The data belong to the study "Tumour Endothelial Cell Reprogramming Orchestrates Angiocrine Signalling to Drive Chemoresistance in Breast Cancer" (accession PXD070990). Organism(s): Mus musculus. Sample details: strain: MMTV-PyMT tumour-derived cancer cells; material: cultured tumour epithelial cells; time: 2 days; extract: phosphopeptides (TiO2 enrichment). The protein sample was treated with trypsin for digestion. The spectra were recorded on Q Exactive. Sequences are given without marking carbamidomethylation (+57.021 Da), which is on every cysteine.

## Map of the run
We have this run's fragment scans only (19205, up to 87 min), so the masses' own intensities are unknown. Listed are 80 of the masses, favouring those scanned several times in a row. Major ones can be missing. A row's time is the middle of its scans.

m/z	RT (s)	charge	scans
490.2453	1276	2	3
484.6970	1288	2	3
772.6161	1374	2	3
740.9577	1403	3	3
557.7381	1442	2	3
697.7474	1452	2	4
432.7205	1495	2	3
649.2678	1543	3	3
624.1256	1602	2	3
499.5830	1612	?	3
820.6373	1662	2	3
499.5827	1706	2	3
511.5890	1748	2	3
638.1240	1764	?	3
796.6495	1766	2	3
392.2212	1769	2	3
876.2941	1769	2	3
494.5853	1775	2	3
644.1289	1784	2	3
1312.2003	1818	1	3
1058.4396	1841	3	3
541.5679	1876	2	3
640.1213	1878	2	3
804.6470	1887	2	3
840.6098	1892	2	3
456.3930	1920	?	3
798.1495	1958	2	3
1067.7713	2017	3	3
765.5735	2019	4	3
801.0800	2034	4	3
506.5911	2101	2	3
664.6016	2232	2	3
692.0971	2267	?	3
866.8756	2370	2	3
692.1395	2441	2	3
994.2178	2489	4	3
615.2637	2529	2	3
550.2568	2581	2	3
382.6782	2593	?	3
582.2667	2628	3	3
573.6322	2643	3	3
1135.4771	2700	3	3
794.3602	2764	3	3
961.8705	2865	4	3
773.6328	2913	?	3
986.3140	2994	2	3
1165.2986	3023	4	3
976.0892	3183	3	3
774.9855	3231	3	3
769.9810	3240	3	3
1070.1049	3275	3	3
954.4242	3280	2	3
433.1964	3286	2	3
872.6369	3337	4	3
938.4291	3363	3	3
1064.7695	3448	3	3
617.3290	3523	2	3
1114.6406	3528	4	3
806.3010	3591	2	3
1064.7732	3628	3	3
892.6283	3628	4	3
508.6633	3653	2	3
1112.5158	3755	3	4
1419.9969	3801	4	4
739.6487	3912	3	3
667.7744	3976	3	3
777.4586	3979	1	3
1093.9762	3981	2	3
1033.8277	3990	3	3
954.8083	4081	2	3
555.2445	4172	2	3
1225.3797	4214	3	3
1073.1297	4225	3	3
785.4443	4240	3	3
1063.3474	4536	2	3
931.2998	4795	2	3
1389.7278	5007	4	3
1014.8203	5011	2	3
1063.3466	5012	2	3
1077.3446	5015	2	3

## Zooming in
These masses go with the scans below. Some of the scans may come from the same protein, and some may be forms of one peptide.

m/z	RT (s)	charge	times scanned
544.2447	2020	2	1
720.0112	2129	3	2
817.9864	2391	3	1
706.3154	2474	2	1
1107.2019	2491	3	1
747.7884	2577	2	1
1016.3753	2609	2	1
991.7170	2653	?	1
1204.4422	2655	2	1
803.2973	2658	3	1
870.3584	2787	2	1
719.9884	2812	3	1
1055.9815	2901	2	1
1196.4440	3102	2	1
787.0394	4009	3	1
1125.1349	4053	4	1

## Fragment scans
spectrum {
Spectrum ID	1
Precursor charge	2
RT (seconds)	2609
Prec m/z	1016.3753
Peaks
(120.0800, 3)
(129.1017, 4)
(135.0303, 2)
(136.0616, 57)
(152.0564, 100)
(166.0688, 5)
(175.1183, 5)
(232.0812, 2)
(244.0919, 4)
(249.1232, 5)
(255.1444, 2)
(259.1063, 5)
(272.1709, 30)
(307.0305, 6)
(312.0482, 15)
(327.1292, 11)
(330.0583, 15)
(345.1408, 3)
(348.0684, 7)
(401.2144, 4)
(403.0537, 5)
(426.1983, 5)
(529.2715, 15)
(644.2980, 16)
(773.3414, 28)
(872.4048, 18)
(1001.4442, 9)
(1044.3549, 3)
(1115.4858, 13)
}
Ions assigned: 175.1183 is y1 | 272.1709 is y2 | 401.2144 is y3 | 529.2715 is y4 | 644.2980 is y5 | 773.3414 is y6 | 872.4048 is y7 | 1001.4442 is y8 | 1115.4858 is y9 | 255.1444 is y2-NH3 | 259.1063 is b2-H2O | 249.1232 is a2 | 120.0800 is Imm-F
Candidate sequences:
1. EFGDGS[Phospho]DENEVEDQEPR (prob. 0.99)

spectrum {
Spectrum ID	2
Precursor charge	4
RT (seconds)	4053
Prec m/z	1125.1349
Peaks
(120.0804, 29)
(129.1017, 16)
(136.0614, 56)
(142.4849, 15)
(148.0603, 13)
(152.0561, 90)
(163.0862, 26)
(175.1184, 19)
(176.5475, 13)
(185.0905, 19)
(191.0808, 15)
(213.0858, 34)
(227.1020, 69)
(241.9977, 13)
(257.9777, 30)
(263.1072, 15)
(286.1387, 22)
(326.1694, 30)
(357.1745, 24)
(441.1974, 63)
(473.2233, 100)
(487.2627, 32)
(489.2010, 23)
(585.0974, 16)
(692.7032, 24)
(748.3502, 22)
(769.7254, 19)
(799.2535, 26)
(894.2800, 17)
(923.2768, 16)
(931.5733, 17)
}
Ions assigned: nothing assigned
Candidate sequences: unknown

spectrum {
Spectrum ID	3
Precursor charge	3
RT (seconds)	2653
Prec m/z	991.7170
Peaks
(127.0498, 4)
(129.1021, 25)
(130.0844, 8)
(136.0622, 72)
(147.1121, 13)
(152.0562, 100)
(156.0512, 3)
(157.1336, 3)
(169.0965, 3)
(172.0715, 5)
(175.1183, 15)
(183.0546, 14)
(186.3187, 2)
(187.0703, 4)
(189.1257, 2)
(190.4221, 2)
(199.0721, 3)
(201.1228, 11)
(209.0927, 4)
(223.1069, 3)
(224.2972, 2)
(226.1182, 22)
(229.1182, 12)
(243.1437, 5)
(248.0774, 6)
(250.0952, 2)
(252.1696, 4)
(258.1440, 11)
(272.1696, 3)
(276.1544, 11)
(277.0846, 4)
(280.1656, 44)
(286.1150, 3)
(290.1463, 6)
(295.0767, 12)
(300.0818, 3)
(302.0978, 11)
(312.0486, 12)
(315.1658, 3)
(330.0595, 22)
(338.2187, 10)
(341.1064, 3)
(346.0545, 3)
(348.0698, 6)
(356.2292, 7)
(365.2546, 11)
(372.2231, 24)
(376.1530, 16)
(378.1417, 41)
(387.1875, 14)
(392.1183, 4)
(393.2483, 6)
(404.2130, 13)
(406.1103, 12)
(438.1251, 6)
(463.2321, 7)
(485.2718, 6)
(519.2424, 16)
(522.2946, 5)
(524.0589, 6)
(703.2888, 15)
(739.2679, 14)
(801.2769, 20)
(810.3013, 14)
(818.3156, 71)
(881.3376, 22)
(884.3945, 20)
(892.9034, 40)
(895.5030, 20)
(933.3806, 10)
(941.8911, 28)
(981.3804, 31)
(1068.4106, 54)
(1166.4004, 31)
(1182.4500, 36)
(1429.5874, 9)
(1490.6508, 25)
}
Ions assigned: 147.1121 is y1 | 276.1544 is y2 | 404.2130 is y3 | 519.2424 is y4 | 801.2769 is y6 | 1166.4004 is y9 | 1182.4500 is y21^2 | 229.1182 is b2 | 376.1530 is b3 | 739.2679 is b6 | 810.3013 is b7 | 881.3376 is b8 | 129.1021 is y1-H2O | 130.0844 is y1-NH3 | 258.1440 is y2-H2O | 387.1875 is y3-NH3 | 703.2888 is y6-H3PO4 | 818.3156 is y7-H3PO4 | 981.3804 is y8-H3PO4 | 1068.4106 is y9-H3PO4 | 201.1228 is a2 | 286.1150 is internal NGN | 302.0978 is internal GED | 315.1658 is internal LNS
Candidate sequences:
1. VEM[Oxidation]M[Oxidation]SEAALNGNGEDLNSYDS[Phospho]DDQEK (prob. 0.99)

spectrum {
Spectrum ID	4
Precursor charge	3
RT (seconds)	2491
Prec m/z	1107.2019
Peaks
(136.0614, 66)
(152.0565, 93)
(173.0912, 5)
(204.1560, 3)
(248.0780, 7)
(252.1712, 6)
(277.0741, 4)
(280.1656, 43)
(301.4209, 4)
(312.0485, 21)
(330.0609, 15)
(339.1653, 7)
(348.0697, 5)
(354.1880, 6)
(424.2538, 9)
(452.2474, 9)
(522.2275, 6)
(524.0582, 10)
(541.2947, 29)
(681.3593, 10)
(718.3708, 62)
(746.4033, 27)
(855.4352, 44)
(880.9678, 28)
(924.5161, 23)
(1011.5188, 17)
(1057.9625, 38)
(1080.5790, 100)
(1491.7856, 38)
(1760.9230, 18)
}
Ions assigned: 718.3708 is y7 | 1080.5790 is y10 | 1491.7856 is y14 | 746.4033 is y14^2 | 1760.9230 is y17 | 880.9678 is y17^2 | 1011.5188 is y20^2 | 173.0912 is b2 | 339.1653 is b4-H3PO4 | 452.2474 is b5-H3PO4 | 541.2947 is internal PLSTAA
Candidate sequences:
1. TAS[Phospho]PLSTAAATM[Oxidation]VSSSPATPSNIPHKPSQSTAK (prob. 0.55)
2. TASPLS[Phospho]TAAATM[Oxidation]VSSSPATPSNIPHKPSQSTAK (prob. 0.10)
3. TASPLST[Phospho]AAATM[Oxidation]VSSSPATPSNIPHKPSQSTAK (prob. 0.05)
4. TASPLSTAAAT[Phospho]M[Oxidation]VSSSPATPSNIPHKPSQSTAK (prob. 0.05)

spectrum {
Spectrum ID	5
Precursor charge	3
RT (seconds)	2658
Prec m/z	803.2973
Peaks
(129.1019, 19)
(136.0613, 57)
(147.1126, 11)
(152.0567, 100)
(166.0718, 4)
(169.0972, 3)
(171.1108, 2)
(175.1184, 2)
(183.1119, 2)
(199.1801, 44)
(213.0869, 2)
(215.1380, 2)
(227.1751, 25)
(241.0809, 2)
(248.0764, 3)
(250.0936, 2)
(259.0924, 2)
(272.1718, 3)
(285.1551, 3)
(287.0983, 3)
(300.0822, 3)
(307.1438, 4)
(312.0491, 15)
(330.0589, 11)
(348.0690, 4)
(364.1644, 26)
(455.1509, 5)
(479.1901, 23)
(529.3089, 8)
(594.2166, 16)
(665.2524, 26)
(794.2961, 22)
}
Ions assigned: 147.1126 is y1 | 307.1438 is y2 | 364.1644 is y3 | 479.1901 is y4 | 594.2166 is y5 | 665.2524 is y6 | 794.2961 is y7 | 227.1751 is b2 | 129.1019 is y1-H2O | 199.1801 is a2 | 171.1108 is internal GL | 241.0809 is internal EE-H2O | 259.0924 is internal EE | 285.1551 is internal NGL | 287.0983 is internal GDN
Candidate sequences:
1. ILEGDNGLDS[Phospho]DM[Oxidation]EEEADDGCK (prob. 0.90)

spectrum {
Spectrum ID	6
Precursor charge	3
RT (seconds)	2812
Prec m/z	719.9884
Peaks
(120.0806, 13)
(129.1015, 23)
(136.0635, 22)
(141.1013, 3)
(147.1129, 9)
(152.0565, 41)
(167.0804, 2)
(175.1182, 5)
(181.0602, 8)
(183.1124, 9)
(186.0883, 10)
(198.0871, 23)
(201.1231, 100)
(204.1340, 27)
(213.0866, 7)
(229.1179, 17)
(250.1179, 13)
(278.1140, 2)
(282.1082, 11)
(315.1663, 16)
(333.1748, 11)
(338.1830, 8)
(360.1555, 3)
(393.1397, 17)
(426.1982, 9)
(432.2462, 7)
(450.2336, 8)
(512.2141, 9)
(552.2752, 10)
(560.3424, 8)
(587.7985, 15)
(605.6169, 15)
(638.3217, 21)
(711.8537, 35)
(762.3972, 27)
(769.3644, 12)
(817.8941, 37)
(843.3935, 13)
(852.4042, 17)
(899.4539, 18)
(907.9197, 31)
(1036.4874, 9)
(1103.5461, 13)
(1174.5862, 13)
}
Ions assigned: 147.1129 is y1 | 204.1340 is y2 | 333.1748 is y3 | 432.2462 is y4 | 560.3424 is y5 | 338.1830 is y6^2 | 762.3972 is y7 | 899.4539 is y8 | 450.2336 is y8^2 | 1103.5461 is y10 | 552.2752 is y10^2 | 1174.5862 is y11 | 587.7985 is y11^2 | 638.3217 is y12^2 | 711.8537 is y13^2 | 769.3644 is y14^2 | 817.8941 is y15^2 | 229.1179 is b2 | 129.1015 is y1-H2O | 315.1663 is y3-H2O | 852.4042 is y16-H3PO4^2 | 426.1982 is b4-H3PO4 | 201.1231 is a2 | 213.0866 is internal PD | 360.1555 is internal PDF | 120.0806 is Imm-F
Candidate sequences:
1. DLQS[Phospho]PDFTAGFHSDKVEGK (prob. 0.99)

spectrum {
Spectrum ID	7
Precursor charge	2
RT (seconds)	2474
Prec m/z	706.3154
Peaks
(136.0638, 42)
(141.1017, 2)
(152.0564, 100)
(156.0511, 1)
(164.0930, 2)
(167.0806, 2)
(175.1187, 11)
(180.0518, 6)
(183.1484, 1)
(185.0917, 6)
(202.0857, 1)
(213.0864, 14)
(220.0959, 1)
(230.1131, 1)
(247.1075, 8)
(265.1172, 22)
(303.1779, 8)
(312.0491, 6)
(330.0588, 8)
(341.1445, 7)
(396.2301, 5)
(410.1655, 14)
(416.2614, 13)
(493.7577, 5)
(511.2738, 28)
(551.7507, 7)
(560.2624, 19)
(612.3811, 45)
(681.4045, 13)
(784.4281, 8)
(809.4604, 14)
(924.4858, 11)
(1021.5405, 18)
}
Ions assigned: 175.1187 is y1 | 303.1779 is y2 | 416.2614 is y3 | 612.3811 is y5 | 560.2624 is y9^2 | 681.4045 is y6-H3PO4 | 809.4604 is y7-H3PO4 | 924.4858 is y8-H3PO4 | 1021.5405 is y9-H3PO4 | 511.2738 is y9-H3PO4^2 | 551.7507 is y9-NH3^2 | 265.1172 is a2 | 185.0917 is internal PD-CO | 213.0864 is internal PD | 341.1445 is internal PDQ
Candidate sequences:
1. EYPDQS[Phospho]PVLQR (prob. 0.98)

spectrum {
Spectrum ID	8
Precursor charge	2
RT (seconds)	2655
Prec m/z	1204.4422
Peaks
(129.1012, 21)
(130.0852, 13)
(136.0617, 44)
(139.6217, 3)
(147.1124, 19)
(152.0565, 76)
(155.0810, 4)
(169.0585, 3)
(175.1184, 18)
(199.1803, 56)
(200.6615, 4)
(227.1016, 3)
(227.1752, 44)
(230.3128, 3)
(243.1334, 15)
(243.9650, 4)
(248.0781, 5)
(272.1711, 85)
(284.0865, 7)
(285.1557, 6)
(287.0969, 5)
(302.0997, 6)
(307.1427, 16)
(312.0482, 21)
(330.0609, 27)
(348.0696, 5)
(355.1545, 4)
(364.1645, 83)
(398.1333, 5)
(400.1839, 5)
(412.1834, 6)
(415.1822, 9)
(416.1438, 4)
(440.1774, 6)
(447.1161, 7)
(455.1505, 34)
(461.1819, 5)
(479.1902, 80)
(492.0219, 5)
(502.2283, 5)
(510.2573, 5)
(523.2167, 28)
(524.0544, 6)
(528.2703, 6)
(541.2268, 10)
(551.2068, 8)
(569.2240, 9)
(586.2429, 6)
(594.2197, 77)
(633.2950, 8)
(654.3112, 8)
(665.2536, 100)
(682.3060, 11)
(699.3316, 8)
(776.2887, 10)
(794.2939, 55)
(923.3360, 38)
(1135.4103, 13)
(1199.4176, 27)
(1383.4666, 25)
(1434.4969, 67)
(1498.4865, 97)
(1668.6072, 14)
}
Same neutral mass as scan 5, at another charge and at about the same time. The peaks in common include that scan's b2, y1, y2, y3, y4, y5, y6 and y7.
Ions assigned: 147.1124 is y1 | 307.1427 is y2 | 364.1645 is y3 | 479.1902 is y4 | 594.2197 is y5 | 665.2536 is y6 | 794.2939 is y7 | 923.3360 is y8 | 1199.4176 is y10 | 227.1752 is b2 | 528.2703 is b5 | 699.3316 is b7 | 129.1012 is y1-H2O | 130.0852 is y1-NH3 | 461.1819 is y4-H2O | 776.2887 is y7-H2O | 1383.4666 is y12-H3PO4 | 1498.4865 is y13-H3PO4 | 1668.6072 is y15-H3PO4 | 510.2573 is b5-H2O | 682.3060 is b7-NH3 | 199.1803 is a2 | 243.1334 is internal LE | 284.0865 is internal EGD-H2O | 285.1557 is internal NGL | 287.0969 is internal GDN | 302.0997 is internal EGD | 400.1839 is internal DNGL | 415.1822 is internal LEGD | 416.1438 is internal EGDN
Candidate sequences:
1. ILEGDNGLDS[Phospho]DM[Oxidation]EEEADDGCK (prob. 0.99)

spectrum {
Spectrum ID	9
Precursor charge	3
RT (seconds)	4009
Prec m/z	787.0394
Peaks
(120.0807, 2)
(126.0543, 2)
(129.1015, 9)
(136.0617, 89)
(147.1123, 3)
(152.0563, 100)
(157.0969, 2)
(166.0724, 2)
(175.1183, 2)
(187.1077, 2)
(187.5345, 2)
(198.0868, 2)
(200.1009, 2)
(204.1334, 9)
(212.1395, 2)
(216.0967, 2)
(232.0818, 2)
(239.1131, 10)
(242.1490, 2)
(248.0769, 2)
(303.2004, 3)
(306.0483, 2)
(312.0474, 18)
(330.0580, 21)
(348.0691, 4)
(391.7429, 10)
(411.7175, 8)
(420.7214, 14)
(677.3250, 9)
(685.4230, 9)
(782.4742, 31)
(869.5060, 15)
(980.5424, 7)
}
Ions assigned: 147.1123 is y1 | 685.4230 is y7 | 782.4742 is y8 | 391.7429 is y8^2 | 869.5060 is y9 | 129.1015 is y1-H2O | 980.5424 is y10-NH3
Candidate sequences:
1. SDSSGGYTLS[Phospho]DVIQSPPSAGLLK (prob. 0.10)
2. S[Phospho]DSSGGYTLSDVIQSPPSAGLLK (prob. 0.10)
3. SDSS[Phospho]GGYTLSDVIQSPPSAGLLK (prob. 0.10)
4. SDS[Phospho]SGGYTLSDVIQSPPSAGLLK (prob. 0.10)

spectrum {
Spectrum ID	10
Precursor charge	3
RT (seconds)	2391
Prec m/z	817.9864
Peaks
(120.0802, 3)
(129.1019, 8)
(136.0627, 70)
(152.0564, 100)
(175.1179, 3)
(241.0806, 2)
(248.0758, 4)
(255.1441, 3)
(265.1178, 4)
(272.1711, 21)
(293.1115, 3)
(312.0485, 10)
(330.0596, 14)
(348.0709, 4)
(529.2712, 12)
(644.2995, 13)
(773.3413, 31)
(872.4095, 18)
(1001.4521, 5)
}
Relative to scan 1, this peptide measures about 420.20 Da heavier. The peaks in common include scan 1's y1, y2, y4, y5, y6, y7 and y8.
Ions assigned: 175.1179 is y1 | 272.1711 is y2 | 529.2712 is y4 | 644.2995 is y5 | 773.3413 is y6 | 872.4095 is y7 | 1001.4521 is y8 | 293.1115 is b2 | 255.1441 is y2-NH3 | 265.1178 is a2 | 120.0802 is Imm-F
Candidate sequences:
1. YEKEFGDGS[Phospho]DENEVEDQEPR (prob. 0.90)

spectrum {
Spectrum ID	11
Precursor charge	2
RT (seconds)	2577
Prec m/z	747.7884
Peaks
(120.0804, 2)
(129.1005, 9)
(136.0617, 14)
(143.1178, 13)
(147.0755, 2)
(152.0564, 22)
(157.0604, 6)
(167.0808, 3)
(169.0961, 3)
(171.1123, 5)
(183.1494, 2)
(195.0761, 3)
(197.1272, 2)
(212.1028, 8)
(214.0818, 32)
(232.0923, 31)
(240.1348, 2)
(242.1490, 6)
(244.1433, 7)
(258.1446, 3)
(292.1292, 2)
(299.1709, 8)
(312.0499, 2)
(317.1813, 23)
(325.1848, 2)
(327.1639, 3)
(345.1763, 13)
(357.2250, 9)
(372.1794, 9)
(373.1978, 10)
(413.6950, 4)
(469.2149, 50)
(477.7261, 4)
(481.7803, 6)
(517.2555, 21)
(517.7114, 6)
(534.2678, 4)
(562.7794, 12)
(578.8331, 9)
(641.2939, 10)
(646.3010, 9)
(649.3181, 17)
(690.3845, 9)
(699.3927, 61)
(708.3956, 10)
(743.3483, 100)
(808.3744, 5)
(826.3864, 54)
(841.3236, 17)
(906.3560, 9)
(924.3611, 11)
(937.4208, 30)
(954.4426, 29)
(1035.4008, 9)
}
Ions assigned: 841.3236 is y6 | 232.0923 is b3 | 345.1763 is b4 | 244.1433 is y2-H3PO4 | 357.2250 is y3-H3PO4 | 517.2555 is y4-H3PO4 | 646.3010 is y5-H3PO4 | 743.3483 is y6-H3PO4 | 372.1794 is y6-H3PO4^2 | 924.3611 is y7-H3PO4 | 157.0604 is b2-H2O | 214.0818 is b3-H2O | 327.1639 is b4-H2O | 147.0755 is a2 | 317.1813 is a4 | 240.1348 is internal SGL-H2O | 258.1446 is internal SGL | 299.1709 is internal GLQ
Candidate sequences:
1. SSGLQT[Phospho]PECLS[Phospho]R (prob. 0.98)

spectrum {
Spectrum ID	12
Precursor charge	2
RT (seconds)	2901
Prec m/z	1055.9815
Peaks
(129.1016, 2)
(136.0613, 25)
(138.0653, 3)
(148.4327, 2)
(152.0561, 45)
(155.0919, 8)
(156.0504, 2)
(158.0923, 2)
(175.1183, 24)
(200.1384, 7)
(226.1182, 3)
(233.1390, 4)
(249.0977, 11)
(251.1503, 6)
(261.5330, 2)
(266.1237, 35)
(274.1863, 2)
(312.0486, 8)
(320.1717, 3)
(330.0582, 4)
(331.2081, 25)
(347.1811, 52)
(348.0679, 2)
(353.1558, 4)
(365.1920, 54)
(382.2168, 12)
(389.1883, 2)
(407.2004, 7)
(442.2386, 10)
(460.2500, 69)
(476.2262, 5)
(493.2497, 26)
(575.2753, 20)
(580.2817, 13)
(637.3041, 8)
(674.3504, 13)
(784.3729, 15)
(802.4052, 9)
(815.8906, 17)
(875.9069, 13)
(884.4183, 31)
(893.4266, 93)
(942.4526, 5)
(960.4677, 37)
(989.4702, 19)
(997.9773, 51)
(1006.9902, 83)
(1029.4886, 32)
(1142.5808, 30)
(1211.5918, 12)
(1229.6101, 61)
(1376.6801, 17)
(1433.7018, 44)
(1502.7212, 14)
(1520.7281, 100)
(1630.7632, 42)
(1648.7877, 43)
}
Ions assigned: 175.1183 is y1 | 274.1863 is y2 | 331.2081 is y3 | 460.2500 is y4 | 575.2753 is y5 | 674.3504 is y6 | 802.4052 is y7 | 960.4677 is y9 | 365.1920 is b3 | 493.2497 is b4 | 580.2817 is b5 | 637.3041 is b6 | 784.3729 is b7 | 158.0923 is y1-NH3 | 442.2386 is y4-H2O | 942.4526 is y9-H2O | 1029.4886 is y10-H3PO4 | 1142.5808 is y11-H3PO4 | 1229.6101 is y12-H3PO4 | 1376.6801 is y13-H3PO4 | 1433.7018 is y14-H3PO4 | 1520.7281 is y15-H3PO4 | 1648.7877 is y16-H3PO4 | 893.4266 is y17-H3PO4^2 | 347.1811 is b3-H2O | 476.2262 is b4-NH3 | 200.1384 is a2 | 1006.9902 is p-H3PO4^2 | 251.1503 is internal LH | 266.1237 is internal HQ | 353.1558 is internal HQS
Candidate sequences:
1. NLHQSGFSLS[Phospho]GTQVDEGVR (prob. 0.98)

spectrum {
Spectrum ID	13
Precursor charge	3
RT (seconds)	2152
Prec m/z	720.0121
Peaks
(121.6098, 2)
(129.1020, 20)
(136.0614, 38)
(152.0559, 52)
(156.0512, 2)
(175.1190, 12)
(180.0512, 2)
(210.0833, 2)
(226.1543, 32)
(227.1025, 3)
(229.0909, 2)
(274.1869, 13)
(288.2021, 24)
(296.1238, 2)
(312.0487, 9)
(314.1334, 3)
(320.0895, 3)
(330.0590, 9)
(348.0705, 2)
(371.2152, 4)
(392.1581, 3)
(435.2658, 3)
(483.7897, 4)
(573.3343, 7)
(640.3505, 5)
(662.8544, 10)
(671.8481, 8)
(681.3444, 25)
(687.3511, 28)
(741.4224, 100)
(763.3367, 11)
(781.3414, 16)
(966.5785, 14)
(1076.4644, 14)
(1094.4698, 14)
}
Ions assigned: 175.1190 is y1 | 288.2021 is y2 | 573.3343 is y5 | 741.4224 is y7 | 371.2152 is y7^2 | 435.2658 is y8^2 | 966.5785 is y9 | 483.7897 is y9^2 | 640.3505 is y12^2 | 781.3414 is b7-H3PO4 | 1094.4698 is b10-H3PO4 | 687.3511 is p-H3PO4^3 | 226.1543 is internal PK | 227.1025 is internal EP | 296.1238 is internal PES-H2O | 314.1334 is internal PES
Candidate sequences:
1. EES[Phospho]REPAPESPKPAGVEIR (prob. 0.80)
2. EESREPAPES[Phospho]PKPAGVEIR (prob. 0.05)

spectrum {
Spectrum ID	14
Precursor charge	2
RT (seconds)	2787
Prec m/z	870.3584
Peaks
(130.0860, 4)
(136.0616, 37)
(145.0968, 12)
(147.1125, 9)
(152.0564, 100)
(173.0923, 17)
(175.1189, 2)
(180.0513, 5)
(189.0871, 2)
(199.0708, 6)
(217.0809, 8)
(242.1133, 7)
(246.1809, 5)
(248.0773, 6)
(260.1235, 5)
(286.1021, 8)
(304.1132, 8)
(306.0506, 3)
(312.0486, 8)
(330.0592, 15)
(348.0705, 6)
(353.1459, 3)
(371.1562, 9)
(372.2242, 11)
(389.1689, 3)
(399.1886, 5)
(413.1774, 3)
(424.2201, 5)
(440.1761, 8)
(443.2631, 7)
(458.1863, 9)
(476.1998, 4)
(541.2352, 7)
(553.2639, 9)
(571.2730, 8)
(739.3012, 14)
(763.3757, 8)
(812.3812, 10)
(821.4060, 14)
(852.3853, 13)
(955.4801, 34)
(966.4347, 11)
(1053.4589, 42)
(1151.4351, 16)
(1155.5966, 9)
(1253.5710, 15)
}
Ions assigned: 147.1125 is y1 | 246.1809 is y2 | 413.1774 is y3 | 541.2352 is y5 | 1151.4351 is y10 | 173.0923 is b2 | 260.1235 is b3 | 389.1689 is b4 | 476.1998 is b5 | 130.0860 is y1-NH3 | 372.2242 is y4-H3PO4 | 443.2631 is y5-H3PO4 | 739.3012 is y7-H3PO4 | 852.3853 is y8-H3PO4 | 966.4347 is y9-H3PO4 | 1053.4589 is y10-H3PO4 | 1253.5710 is y12-H3PO4 | 242.1133 is b3-H2O | 371.1562 is b4-H2O | 458.1863 is b5-H2O | 571.2730 is b6-H2O | 145.0968 is a2 | 189.0871 is internal SE-CO | 199.0708 is internal SE-H2O | 217.0809 is internal SE | 286.1021 is internal SES-H2O | 304.1132 is internal SES
Candidate sequences:
1. TASESISNLS[Phospho]EAGS[Phospho]VK (prob. 0.99)

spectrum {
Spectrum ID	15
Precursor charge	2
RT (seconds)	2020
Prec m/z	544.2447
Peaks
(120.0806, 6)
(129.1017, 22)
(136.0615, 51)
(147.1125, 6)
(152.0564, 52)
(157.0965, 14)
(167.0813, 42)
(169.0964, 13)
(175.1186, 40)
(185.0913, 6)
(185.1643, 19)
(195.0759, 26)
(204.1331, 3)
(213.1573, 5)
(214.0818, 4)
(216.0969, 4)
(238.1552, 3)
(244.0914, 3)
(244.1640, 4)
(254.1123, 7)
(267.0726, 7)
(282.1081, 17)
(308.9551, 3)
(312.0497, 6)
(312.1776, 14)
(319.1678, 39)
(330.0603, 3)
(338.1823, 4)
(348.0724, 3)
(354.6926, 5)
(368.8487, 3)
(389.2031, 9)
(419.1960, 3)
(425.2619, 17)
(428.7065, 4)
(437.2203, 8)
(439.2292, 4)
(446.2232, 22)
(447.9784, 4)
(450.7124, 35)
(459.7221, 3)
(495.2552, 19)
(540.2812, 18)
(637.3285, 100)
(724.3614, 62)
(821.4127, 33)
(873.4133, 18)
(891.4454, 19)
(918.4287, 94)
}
Ions assigned: 175.1186 is y1 | 338.1823 is y2 | 439.2292 is y3 | 540.2812 is y4 | 637.3285 is y5 | 319.1678 is y5^2 | 724.3614 is y6 | 821.4127 is y7 | 267.0726 is b2 | 169.0964 is b2-H3PO4 | 495.2552 is p-H3PO4^2
Candidate sequences:
1. VS[Phospho]PSPTTYR (prob. 0.99)

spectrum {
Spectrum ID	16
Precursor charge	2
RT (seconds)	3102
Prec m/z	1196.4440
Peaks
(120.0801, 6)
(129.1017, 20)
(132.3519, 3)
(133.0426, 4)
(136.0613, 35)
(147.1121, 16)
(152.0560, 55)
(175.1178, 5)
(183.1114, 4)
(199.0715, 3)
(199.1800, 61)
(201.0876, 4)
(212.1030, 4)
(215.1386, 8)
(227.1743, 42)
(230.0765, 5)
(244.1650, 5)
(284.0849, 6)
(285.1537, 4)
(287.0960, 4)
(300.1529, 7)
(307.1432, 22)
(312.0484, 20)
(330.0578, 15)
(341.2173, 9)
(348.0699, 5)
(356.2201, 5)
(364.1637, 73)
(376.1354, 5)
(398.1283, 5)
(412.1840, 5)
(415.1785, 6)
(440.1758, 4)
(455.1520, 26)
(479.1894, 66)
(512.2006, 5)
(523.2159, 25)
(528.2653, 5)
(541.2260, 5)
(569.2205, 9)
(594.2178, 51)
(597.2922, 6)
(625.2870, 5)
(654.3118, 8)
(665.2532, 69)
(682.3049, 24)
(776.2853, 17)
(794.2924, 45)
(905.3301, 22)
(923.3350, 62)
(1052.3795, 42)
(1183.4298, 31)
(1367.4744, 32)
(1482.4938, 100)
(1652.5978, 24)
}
Relative to scan 8, the neutral mass is about 16.00 Da lighter. Recurring here: that scan's y1, y2, y3, y4, y5, y6, y7 and y8. Shifted by that mass: scan 8's y10 to 1183.4298.
Ions assigned: 147.1121 is y1 | 307.1432 is y2 | 364.1637 is y3 | 479.1894 is y4 | 594.2178 is y5 | 665.2532 is y6 | 794.2924 is y7 | 923.3350 is y8 | 1052.3795 is y9 | 1183.4298 is y10 | 227.1743 is b2 | 356.2201 is b3 | 528.2653 is b5 | 129.1017 is y1-H2O | 776.2853 is y7-H2O | 905.3301 is y8-H2O | 1367.4744 is y12-H3PO4 | 1482.4938 is y13-H3PO4 | 1652.5978 is y15-H3PO4 | 625.2870 is b6-NH3 | 682.3049 is b7-NH3 | 199.1800 is a2 | 201.0876 is internal EA | 230.0765 is internal DN | 285.1537 is internal NGL | 287.0960 is internal GDN | 300.1529 is internal LEG | 415.1785 is internal LEGD | 133.0426 is Imm-C(cam)
Candidate sequences:
1. ILEGDNGLDS[Phospho]DMEEEADDGCK (prob. 0.99)

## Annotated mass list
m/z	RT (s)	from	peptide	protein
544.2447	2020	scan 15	VS[Phospho]PSPTTYR	Bcr
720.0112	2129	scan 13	EES[Phospho]REPAPESPKPAGVEIR (site uncertain)	Dpysl3
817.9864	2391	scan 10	YEKEFGDGS[Phospho]DENEVEDQEPR	Dnajc21
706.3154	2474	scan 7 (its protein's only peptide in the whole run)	EYPDQS[Phospho]PVLQR	Ripk1 (rests on one peptide)
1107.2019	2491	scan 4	TAS[Phospho]PLSTAAATM[Oxidation]VSSSPATPSNIPHKPSQSTAK (uncertain)	Clip1, if the peptide is right
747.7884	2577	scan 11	SSGLQT[Phospho]PECLS[Phospho]R	Foxk1
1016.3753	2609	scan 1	EFGDGS[Phospho]DENEVEDQEPR	Dnajc21
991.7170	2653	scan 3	VEM[Oxidation]M[Oxidation]SEAALNGNGEDLNSYDS[Phospho]DDQEK	Clip1
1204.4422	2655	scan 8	ILEGDNGLDS[Phospho]DM[Oxidation]EEEADDGCK	Caap1
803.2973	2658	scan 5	ILEGDNGLDS[Phospho]DM[Oxidation]EEEADDGCK	Caap1
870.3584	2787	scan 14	TASESISNLS[Phospho]EAGS[Phospho]VK	Clip1
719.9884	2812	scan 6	DLQS[Phospho]PDFTAGFHSDKVEGK	Ibtk
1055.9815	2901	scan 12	NLHQSGFSLS[Phospho]GTQVDEGVR	Dpysl3
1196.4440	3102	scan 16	ILEGDNGLDS[Phospho]DMEEEADDGCK	Caap1
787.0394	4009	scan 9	SDSSGGYTLS[Phospho]DVIQSPPSAGLLK (only a guess)	Ibtk, if the peptide is right
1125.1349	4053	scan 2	unknown	-

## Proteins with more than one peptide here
- Scans 1 and 10: 2 peptides of DnaJ homolog subfamily C member 21 (Dnajc21, E9Q8D0). These scans cover residues 275-294 of its 531 residues.
- Scans 3 and 14: 2 peptides of CAP-Gly domain-containing linker protein 1 (Clip1, Q922J3). These scans cover residues 190-205 and 1297-1322 of its 1391 residues. Scan 4 may belong here too.
- Scans 12 and 13: 2 peptides of Dihydropyrimidinase-like 3 (Dpysl3, E9PWE8). These scans cover residues 92-110 and 645-663 of its 683 residues.